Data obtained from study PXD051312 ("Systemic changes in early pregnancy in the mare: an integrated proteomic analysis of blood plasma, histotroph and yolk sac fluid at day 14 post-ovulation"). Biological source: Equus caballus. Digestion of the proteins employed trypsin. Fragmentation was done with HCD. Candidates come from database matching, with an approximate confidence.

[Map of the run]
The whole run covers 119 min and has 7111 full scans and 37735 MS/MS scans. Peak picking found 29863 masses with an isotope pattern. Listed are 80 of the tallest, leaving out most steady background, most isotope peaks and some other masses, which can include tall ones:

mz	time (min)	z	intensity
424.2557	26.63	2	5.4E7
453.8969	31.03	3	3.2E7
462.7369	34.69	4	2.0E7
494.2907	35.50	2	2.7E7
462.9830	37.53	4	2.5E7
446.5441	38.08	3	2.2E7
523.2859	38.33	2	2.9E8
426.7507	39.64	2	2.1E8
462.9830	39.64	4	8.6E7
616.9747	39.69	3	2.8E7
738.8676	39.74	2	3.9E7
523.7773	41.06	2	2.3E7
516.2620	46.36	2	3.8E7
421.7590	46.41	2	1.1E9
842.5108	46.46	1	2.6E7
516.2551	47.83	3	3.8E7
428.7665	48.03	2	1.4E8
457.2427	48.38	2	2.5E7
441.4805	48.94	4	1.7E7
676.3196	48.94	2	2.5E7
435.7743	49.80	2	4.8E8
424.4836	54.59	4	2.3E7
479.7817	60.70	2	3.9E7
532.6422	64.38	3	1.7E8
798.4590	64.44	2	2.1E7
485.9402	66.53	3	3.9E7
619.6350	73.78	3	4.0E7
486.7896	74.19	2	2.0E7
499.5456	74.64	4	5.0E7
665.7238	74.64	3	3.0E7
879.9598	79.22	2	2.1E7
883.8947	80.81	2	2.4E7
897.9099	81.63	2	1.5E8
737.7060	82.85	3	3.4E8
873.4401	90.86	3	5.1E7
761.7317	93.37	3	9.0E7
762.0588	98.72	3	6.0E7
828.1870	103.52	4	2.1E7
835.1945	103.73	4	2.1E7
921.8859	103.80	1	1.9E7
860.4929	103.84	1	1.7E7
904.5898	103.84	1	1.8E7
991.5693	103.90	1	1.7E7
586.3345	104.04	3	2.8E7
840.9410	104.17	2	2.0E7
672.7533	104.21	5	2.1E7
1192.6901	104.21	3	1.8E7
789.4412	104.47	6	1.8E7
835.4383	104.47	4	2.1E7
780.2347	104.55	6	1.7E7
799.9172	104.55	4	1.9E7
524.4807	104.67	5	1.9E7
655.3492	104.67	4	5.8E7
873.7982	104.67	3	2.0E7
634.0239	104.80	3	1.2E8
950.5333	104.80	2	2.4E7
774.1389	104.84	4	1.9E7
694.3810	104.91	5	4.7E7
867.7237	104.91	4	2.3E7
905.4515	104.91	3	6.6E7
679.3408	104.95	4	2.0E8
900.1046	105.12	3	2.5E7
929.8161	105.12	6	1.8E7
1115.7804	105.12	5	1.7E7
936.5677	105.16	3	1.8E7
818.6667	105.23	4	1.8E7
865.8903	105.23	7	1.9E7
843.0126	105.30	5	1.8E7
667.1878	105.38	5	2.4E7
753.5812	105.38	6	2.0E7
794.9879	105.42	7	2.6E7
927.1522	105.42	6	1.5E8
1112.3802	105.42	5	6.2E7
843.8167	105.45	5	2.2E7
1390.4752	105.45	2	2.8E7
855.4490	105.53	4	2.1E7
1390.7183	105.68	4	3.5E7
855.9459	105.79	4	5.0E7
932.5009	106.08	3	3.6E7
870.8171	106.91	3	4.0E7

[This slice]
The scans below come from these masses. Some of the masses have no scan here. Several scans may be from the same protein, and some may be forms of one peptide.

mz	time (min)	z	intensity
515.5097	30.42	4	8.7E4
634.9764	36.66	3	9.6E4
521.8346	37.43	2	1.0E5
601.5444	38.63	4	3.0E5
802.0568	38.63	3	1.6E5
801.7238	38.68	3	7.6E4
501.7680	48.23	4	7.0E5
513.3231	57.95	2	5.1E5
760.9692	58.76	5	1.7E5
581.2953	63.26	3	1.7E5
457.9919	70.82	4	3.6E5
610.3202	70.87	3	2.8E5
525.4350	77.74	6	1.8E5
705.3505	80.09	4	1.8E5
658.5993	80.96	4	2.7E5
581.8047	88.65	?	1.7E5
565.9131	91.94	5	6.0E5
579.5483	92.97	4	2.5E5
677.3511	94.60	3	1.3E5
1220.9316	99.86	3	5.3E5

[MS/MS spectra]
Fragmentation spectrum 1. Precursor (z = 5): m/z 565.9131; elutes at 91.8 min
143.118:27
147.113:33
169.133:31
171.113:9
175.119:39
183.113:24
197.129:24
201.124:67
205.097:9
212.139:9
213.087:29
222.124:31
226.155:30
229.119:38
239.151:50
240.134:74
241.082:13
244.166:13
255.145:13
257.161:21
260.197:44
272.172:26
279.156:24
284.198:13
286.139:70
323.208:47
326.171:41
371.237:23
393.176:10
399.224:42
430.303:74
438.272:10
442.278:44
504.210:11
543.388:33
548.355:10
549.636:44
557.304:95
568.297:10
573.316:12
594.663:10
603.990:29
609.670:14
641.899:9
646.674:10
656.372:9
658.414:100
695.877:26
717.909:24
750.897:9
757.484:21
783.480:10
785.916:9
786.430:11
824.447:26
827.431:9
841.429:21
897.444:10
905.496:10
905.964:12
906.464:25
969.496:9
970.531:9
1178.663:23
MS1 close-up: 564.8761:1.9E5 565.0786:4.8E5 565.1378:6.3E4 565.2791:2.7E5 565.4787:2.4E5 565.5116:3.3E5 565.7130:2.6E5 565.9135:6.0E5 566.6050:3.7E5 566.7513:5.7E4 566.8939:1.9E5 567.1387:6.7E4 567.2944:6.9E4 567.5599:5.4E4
Interpretation: KQPVEIEKVVFHPDYQEVDIGLIK with an M+2 precursor
Match confidence: secure
Annotated peaks: 658.414 = y6, 240.134 = b2-NH3, 430.303 = y4, 286.139 = int. DIG, 239.151 = b2-H2O, 260.197 = y2, 549.636 = b14^3+, 399.224 = int. DIGL, 326.171 = int. PVE, 543.388 = y5, 147.113 = y1, 603.990 = b15^3+, 824.447 = b7, 717.909 = b12^2+, 257.161 = b2, 757.484 = y7, 284.198 = int. IGL, 504.210 = int. PDYQ, 646.674 = b16^3+, 568.297 = int. PVEIE

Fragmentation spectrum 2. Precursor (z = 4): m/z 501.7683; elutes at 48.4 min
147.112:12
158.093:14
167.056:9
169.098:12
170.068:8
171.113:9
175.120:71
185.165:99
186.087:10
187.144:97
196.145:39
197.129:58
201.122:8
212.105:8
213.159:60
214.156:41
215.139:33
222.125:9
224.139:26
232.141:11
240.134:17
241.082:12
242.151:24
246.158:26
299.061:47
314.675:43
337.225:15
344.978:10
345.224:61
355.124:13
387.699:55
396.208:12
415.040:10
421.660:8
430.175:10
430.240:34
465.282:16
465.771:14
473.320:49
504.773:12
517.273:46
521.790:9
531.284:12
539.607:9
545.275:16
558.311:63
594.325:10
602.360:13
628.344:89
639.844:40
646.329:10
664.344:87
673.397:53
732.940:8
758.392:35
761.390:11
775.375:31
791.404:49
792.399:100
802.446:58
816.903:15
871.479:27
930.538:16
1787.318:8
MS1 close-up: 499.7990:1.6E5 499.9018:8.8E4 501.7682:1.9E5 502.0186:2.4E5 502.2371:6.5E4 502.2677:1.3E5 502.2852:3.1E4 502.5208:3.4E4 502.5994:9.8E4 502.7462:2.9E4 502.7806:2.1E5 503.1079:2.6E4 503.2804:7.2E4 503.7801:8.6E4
Interpretation: QILQENYGQKEAEKVAR
Match confidence: secure
Annotated peaks: 175.120 = y1, 558.311 = y10^2+, 345.224 = y3, 802.446 = y7, 673.397 = y6, 473.320 = y4, 214.156 = a2, 639.844 = y11^2+, 246.158 = y2, 224.139 = b2-H2O, 242.151 = b2, 930.538 = y8, 465.282 = b4-H2O, 337.225 = b3-H2O, 816.903 = y14-NH3^2+, 158.093 = y1-NH3, 465.771 = y8^2+, 602.360 = y5, 761.390 = y13^2+, 594.325 = b5-H2O

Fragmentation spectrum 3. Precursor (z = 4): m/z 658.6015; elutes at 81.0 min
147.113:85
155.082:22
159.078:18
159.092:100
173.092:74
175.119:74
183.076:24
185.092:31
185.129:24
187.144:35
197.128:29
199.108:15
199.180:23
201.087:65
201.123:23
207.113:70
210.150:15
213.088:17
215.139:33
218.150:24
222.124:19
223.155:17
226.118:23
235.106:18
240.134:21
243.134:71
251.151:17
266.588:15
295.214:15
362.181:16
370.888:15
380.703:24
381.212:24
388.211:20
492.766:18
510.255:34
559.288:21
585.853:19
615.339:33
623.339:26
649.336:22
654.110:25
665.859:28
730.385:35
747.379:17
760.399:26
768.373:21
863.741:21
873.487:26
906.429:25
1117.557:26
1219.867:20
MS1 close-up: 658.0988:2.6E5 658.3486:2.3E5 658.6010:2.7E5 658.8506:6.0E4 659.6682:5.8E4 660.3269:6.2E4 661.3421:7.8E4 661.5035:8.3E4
Interpretation: EALEKTEKQLETIDQLHLEYAK with an M+2 precursor
Match confidence: secure
Annotated peaks: 147.113 = y1, 173.092 = a2, 201.087 = b2, 730.385 = y12^2+, 510.255 = y4, 615.339 = y10^2+, 665.859 = y11^2+, 623.339 = y5, 760.399 = y6, 873.487 = y7, 183.076 = b2-H2O, 218.150 = y2, 381.212 = y3, 380.703 = y6^2+, 201.123 = y2-NH3, 492.766 = y8-NH3^2+

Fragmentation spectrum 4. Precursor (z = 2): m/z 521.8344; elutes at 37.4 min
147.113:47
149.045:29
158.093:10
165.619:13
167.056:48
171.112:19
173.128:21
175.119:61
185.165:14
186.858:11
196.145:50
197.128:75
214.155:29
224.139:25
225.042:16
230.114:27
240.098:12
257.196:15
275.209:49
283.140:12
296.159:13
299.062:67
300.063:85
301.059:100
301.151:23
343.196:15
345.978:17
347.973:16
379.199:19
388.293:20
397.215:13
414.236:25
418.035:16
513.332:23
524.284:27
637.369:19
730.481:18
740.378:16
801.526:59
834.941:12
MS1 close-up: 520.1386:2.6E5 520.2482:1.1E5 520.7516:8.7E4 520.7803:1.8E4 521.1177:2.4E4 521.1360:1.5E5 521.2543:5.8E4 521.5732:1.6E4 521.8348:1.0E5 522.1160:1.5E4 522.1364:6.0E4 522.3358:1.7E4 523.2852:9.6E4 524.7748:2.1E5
Interpretation: QLATQIIKK
Match confidence: secure
Annotated peaks: 801.526 = y7, 275.209 = y2, 147.113 = y1, 214.155 = a2, 524.284 = b5-H2O, 224.139 = b2-H2O, 414.236 = b4, 301.151 = int. ATQ, 388.293 = y3, 637.369 = b6-H2O, 730.481 = y6, 343.196 = int. TQI, 257.196 = y2-H2O, 296.159 = b3-NH3, 283.140 = int. ATQ-H2O

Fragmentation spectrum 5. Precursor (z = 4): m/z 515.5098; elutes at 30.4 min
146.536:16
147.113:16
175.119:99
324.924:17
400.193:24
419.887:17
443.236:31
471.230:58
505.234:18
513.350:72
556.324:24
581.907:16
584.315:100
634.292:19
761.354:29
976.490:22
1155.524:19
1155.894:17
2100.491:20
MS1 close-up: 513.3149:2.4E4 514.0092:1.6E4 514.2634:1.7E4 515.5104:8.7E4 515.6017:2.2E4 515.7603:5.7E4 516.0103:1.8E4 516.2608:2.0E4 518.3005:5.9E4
Interpretation: RDQALLEEQSKQQSNER
Match confidence: probable
Annotated peaks: 584.315 = b5, 175.119 = y1, 471.230 = b4, 443.236 = a4, 761.354 = y6, 556.324 = a5, 400.193 = b3, 976.490 = y8, 505.234 = y4

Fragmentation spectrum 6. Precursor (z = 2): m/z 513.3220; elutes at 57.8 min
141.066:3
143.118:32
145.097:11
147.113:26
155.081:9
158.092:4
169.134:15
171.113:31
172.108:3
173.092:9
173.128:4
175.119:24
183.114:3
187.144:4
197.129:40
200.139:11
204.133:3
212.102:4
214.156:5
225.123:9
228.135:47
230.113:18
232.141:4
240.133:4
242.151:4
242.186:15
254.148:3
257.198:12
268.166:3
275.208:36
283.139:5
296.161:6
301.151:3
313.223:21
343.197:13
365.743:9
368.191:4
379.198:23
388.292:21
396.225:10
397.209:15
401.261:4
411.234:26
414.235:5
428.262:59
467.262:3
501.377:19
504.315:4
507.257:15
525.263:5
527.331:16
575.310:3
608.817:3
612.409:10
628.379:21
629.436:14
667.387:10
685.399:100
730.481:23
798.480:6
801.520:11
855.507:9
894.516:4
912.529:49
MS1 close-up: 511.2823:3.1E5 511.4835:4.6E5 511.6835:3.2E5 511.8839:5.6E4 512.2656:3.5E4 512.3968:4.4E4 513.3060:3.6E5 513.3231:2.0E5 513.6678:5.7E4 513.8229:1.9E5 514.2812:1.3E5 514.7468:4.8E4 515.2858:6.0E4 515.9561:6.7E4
Compared with scan 4, this peptide measures about 17.02 Da lighter. Recurring here: scan 4's y1, y2, y3, y6 and y7. Shifted by that mass: scan 4's b4 to 397.209.
Interpretation: (pyro)-QLATQIIKK
Match confidence: secure
Annotated peaks: 197.129 = a2, 275.208 = y2, 147.113 = y1, 379.198 = b4-H2O, 730.481 = y6, 388.292 = y3, 501.377 = y4, 397.209 = b4, 507.257 = b5-H2O, 629.436 = y5, 343.197 = int. TQI, 257.198 = y2-H2O, 801.520 = y7, 612.409 = y5-NH3, 365.743 = y6^2+, 225.123 = b2, 296.161 = b3, 525.263 = b5, 414.235 = int. LATQ, 283.139 = int. ATQ-H2O, 401.261 = y7^2+, 504.315 = precursor-H2O^2+, 268.166 = a3, 301.151 = int. ATQ

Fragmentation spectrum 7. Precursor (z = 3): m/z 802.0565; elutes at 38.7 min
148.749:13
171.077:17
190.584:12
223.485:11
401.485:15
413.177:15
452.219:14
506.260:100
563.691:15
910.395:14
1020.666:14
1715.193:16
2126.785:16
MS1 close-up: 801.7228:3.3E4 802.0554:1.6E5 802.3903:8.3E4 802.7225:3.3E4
Interpretation: TSSHSKQFVTSSTTFN(deam)RGGSASK with an M+1 precursor
Match confidence: uncertain
Annotated peaks: 506.260 = y6, 171.077 = b2-H2O, 413.177 = b4, 452.219 = b8^2+

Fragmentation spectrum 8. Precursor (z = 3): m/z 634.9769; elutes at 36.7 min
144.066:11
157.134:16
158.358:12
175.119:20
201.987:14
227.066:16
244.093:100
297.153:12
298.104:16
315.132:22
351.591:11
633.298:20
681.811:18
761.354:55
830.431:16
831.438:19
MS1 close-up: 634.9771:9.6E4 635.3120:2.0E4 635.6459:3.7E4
Relative to scan 5, the neutral mass is about 156.10 Da lighter. Recurring here: scan 5's y1 and y6. Shifted by that mass: that scan's b3 to 244.093 (b2 here), b4 to 315.132 (b3 here).
Interpretation: DQALLEEQSKQQSNER
Match confidence: probable
Annotated peaks: 244.093 = b2, 761.354 = y6, 315.132 = b3, 633.298 = y5, 175.119 = y1, 681.811 = y11^2+, 298.104 = b3-NH3, 227.066 = b2-NH3, 830.431 = y14^2+

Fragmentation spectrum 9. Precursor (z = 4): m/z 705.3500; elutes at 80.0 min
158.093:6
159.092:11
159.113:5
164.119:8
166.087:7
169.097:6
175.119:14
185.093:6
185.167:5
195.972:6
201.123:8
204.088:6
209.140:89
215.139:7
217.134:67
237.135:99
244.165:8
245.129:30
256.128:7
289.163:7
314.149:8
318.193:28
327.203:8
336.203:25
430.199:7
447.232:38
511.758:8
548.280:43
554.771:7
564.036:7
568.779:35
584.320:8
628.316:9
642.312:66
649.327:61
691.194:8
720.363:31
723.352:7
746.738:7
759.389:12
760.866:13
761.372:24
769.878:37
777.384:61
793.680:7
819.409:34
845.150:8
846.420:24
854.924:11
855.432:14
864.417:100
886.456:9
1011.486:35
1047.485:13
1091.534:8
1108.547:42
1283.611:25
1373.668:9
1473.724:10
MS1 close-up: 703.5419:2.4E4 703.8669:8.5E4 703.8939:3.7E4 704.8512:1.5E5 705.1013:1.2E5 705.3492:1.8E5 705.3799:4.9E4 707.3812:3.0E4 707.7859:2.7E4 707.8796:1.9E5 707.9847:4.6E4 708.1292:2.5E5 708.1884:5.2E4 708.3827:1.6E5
Interpretation: no reliable match

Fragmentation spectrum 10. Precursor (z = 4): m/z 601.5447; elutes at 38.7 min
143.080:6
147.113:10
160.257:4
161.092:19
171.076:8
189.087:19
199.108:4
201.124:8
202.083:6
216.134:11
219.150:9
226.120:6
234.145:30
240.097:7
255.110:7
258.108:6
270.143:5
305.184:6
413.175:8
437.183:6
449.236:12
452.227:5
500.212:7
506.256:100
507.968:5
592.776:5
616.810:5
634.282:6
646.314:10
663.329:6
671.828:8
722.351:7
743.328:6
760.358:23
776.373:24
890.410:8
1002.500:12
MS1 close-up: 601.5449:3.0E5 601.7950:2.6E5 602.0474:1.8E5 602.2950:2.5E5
Interpretation: TSSHSKQFVTSSTTFN(deam)RGGSASK
Match confidence: probable
Annotated peaks: 506.256 = y6, 234.145 = y2, 760.358 = y8-NH3, 189.087 = b2, 161.092 = a2, 1002.500 = b9, 449.236 = y5, 216.134 = y2-H2O, 147.113 = y1, 201.124 = int. VT, 413.175 = b4, 171.076 = b2-H2O, 500.212 = b5, 258.108 = b3-H2O, 305.184 = y3, 202.083 = int. GGS, 452.227 = b8^2+

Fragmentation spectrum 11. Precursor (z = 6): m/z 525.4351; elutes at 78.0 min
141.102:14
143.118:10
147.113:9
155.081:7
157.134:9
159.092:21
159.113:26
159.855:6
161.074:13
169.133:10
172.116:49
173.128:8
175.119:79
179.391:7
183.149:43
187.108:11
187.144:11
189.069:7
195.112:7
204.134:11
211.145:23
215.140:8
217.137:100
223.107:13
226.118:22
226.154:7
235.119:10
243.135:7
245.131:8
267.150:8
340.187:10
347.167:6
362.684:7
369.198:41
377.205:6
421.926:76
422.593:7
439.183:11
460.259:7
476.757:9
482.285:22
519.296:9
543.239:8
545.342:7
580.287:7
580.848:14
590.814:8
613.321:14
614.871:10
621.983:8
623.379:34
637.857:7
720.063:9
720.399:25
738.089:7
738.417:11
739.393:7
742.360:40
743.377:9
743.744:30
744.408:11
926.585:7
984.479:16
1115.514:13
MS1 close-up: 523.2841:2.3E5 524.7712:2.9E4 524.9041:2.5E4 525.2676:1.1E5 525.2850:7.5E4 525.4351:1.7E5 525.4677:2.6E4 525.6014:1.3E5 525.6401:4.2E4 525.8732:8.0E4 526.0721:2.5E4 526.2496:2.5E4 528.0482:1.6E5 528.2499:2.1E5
Interpretation: GMEDKDGLKPIIDKPPEDSQPLEMLGHR with an M+2 precursor
Match confidence: probable
Annotated peaks: 175.119 = y1, 369.198 = y3, 742.360 = y6, 482.285 = y4, 613.321 = y5, 161.074 = a2, 439.183 = int. PPED, 340.187 = int. PLE, 476.757 = y8^2+, 621.983 = b17^3+, 362.684 = y6-H2O^2+, 189.069 = b2

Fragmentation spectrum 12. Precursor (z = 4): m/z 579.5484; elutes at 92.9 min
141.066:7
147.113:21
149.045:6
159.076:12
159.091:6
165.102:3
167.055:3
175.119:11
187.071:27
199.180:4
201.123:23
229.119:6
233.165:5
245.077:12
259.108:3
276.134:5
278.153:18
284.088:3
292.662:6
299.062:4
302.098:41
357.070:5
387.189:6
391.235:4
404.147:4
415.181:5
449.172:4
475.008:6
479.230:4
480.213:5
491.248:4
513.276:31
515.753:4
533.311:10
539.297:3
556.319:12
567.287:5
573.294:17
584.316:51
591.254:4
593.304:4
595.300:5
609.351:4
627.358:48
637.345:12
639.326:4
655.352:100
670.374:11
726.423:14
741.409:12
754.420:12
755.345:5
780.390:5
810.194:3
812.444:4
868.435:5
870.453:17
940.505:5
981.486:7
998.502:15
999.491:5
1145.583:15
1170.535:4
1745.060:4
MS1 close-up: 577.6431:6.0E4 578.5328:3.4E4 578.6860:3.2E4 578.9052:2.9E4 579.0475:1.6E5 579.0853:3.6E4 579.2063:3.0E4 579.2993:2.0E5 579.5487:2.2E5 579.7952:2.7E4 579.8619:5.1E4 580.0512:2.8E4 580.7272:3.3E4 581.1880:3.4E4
Interpretation: QRVEAAVGEDLFQEAHAALMK with an M+2 precursor
Match confidence: secure
Annotated peaks: 655.352 = b6, 584.316 = b5, 627.358 = a6, 302.098 = int. GED, 513.276 = b4, 187.071 = int. GE, 201.123 = int. VE-CO, 147.113 = y1, 278.153 = y2, 573.294 = y10^2+, 870.453 = y8, 998.502 = y9, 1145.583 = y10, 726.423 = a7, 637.345 = b6-H2O, 754.420 = b7, 159.076 = int. GE-CO, 245.077 = int. ED, 556.319 = a5, 741.409 = y7, 670.374 = y6, 533.311 = y5, 981.486 = y9-NH3, 292.662 = b5^2+, 229.119 = int. VE, 780.390 = y14^2+, 415.181 = int. GEDL, 567.287 = b5-NH3, 276.134 = int. FQ, 491.248 = y9-NH3^2+, 391.235 = y3, 284.088 = int. GED-H2O

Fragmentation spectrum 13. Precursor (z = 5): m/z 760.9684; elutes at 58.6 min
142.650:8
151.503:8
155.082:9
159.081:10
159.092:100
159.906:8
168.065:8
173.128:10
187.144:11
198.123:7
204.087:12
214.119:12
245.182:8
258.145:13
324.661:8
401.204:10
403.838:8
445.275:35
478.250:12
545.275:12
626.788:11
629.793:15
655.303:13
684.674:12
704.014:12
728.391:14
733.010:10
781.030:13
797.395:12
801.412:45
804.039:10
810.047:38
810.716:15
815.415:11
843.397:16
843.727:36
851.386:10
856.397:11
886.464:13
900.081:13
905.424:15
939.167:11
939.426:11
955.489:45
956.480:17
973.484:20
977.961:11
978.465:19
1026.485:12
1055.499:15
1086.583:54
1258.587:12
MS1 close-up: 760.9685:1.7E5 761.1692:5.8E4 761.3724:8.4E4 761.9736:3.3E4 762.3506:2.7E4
Interpretation: KPGSSGTLSASIWTSGSSGPGSASTRHPGSSEPGSDGLQK with an M+1 precursor
Match confidence: probable
Annotated peaks: 159.092 = W immonium, 1086.583 = b12, 801.412 = y8, 955.489 = b11-H2O, 843.727 = y27^3+ M+1, 445.275 = y4, 973.484 = b11, 978.465 = y20^2+ M+1, 956.480 = b11-NH3, 843.397 = y27^3+, 905.424 = y28^3+, 629.793 = y13^2+, 728.391 = b8, 258.145 = y2-NH3, 886.464 = b10, 1258.587 = y13, 684.674 = y21^3+, 478.250 = b11-H2O^2+, 1026.485 = y21^2+, 815.415 = b9, 977.961 = y20^2+, 401.204 = y8^2+, 155.082 = int. PG

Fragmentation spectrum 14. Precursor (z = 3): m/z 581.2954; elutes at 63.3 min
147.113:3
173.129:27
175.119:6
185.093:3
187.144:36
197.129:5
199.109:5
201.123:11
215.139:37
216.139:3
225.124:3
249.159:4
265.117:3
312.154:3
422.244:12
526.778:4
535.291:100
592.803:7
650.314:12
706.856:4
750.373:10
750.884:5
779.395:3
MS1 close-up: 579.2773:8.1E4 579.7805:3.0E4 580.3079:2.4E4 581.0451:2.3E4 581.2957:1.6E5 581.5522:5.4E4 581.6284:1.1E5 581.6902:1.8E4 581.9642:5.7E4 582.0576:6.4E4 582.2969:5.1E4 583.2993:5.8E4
Interpretation: ELSLDDPEVEQVRGR
Match confidence: secure
Annotated peaks: 535.291 = y9^2+, 215.139 = a2, 173.129 = int. LS-CO, 650.314 = y11^2+, 422.244 = y7^2+, 201.123 = int. LS, 750.373 = y13^2+, 592.803 = y10^2+, 175.119 = y1, 706.856 = y12^2+, 526.778 = y9-NH3^2+, 225.124 = b2-H2O, 312.154 = b3-H2O

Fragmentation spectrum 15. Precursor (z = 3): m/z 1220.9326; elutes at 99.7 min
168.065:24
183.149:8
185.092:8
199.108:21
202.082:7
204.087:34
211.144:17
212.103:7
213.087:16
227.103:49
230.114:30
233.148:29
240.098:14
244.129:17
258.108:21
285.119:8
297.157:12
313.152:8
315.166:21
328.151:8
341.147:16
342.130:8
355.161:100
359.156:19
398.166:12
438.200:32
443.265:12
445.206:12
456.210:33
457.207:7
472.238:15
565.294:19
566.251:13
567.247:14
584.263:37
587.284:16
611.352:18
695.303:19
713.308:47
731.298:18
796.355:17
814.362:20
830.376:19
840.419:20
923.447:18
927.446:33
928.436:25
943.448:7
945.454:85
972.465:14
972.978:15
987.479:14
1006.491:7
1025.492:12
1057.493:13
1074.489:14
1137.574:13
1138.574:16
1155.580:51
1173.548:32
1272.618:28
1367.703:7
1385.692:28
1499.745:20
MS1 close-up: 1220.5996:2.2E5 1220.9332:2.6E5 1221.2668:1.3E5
Interpretation: VGGTKPAGGDFGEVLNSTANASATATEPLPEQTQETL with an M+2 precursor
Match confidence: probable
Annotated peaks: 355.161 = int. PEQ, 945.454 = y8, 1155.580 = y10, 713.308 = int. PEQTQE, 584.263 = int. PEQTQ, 927.446 = y8-H2O, 456.210 = int. PEQT, 1173.548 = b13, 230.114 = int. ASA, 233.148 = y2, 1272.618 = b14, 1385.692 = b15, 928.436 = y8-NH3, 315.166 = b4, 1499.745 = b16, 840.419 = b10, 830.376 = y7-H2O, 359.156 = int. EQT, 565.294 = int. PLPEQ, 611.352 = b7, 244.129 = int. ATA, 341.147 = int. EQT-H2O, 587.284 = b13^2+, 1138.574 = y10-NH3, 472.238 = y4-H2O, 972.465 = b21^2+, 987.479 = b11, 1137.574 = b25^2+, 398.166 = int. PAGGD, 297.157 = b4-H2O, 443.265 = b5, 328.151 = int. TEP, 212.103 = int. ASA-H2O, 1367.703 = b15-H2O

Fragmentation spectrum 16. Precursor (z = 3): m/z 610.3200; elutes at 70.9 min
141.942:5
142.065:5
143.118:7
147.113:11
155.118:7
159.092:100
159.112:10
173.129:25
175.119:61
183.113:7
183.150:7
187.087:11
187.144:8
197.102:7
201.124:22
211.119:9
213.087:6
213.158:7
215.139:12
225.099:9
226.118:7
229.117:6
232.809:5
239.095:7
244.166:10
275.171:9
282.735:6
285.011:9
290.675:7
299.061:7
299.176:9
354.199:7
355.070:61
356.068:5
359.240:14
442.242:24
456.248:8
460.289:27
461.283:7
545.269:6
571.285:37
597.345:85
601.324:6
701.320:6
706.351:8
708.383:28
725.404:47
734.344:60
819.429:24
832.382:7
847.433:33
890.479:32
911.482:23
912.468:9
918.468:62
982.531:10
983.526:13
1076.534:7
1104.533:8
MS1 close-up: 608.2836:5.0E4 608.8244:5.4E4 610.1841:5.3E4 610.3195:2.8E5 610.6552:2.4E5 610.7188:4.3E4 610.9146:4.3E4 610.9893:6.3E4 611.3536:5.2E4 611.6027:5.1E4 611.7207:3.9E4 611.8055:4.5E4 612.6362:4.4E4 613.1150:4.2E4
Interpretation: ARVDEYLAWQHTALR
Match confidence: secure
Annotated peaks: 159.092 = W immonium, 597.345 = y5, 918.468 = b8, 175.119 = y1, 734.344 = b6, 725.404 = y6, 571.285 = b5, 847.433 = b7, 890.479 = a8, 708.383 = y6-NH3, 460.289 = y4, 442.242 = b4, 911.482 = y7, 359.240 = y3, 982.531 = y8, 299.176 = y5^2+, 211.119 = b2-NH3, 706.351 = a6, 456.248 = y7^2+, 354.199 = y6-H2O^2+

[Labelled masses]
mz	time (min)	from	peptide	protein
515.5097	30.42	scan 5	RDQALLEEQSKQQSNER	ACTN4
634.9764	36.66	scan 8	DQALLEEQSKQQSNER	ACTN4
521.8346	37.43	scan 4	QLATQIIKK	ITIH1
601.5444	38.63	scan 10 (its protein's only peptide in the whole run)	TSSHSKQFVTSSTTFN(deam)RGGSASK	FGA (rests on one peptide)
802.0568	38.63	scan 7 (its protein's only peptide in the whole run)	TSSHSKQFVTSSTTFN(deam)RGGSASK with an M+1 precursor (uncertain)	FGA, if the peptide is right (rests on one peptide)
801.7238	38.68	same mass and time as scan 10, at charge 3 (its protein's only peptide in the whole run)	TSSHSKQFVTSSTTFN(deam)RGGSASK	FGA (rests on one peptide)
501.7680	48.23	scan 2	QILQENYGQKEAEKVAR	FDPS
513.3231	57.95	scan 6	(pyro)-QLATQIIKK	ITIH1
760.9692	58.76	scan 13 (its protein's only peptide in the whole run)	KPGSSGTLSASIWTSGSSGPGSASTRHPGSSEPGSDGLQK with an M+1 precursor	FGA (rests on one peptide)
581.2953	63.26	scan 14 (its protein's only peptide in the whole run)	ELSLDDPEVEQVRGR	AARSD1 (rests on one peptide)
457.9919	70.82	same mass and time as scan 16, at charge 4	ARVDEYLAWQHTALR	glutathione transferase (A0A5F5PNV1)
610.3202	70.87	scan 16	ARVDEYLAWQHTALR	glutathione transferase (A0A5F5PNV1)
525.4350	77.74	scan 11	GMEDKDGLKPIIDKPPEDSQPLEMLGHR with an M+2 precursor	ITIH1
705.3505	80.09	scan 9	unlabelled	-
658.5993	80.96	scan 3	EALEKTEKQLETIDQLHLEYAK with an M+2 precursor	ACTN4
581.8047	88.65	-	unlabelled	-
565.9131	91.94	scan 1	KQPVEIEKVVFHPDYQEVDIGLIK with an M+2 precursor	Haptoglobin (F6XWM5)
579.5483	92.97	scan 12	QRVEAAVGEDLFQEAHAALMK with an M+2 precursor	glutathione transferase (A0A5F5PNV1)
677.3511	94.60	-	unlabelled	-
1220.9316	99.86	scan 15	VGGTKPAGGDFGEVLNSTANASATATEPLPEQTQETL with an M+2 precursor	Tumor protein D52 (A0A9L0RBM9)

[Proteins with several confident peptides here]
- Scans 3, 5 and 8: 3 peptides of F-actin cross-linking protein (ACTN4, A0A3Q2GVL2). These scans cover residues 514-535 and 633-649 of its 906 residues.
- Scans 4, 6 and 11: 2 peptides of Inter-alpha-trypsin inhibitor heavy chain H1 (ITIH1, A0A9L0S1S1). These scans cover residues 214-222 and 612-639 of its 908 residues.
- Scans 10 and 13: 2 peptides of Fibrinogen alpha chain (FGA, A0A3Q2HTG2). These scans cover residues 425-464 and 663-685 of its 733 residues. Scan 7 may belong here too.
- Scans 12 and 16: 2 peptides of glutathione transferase (A0A5F5PNV1). These scans cover residues 93-107 and 196-216 of its 264 residues.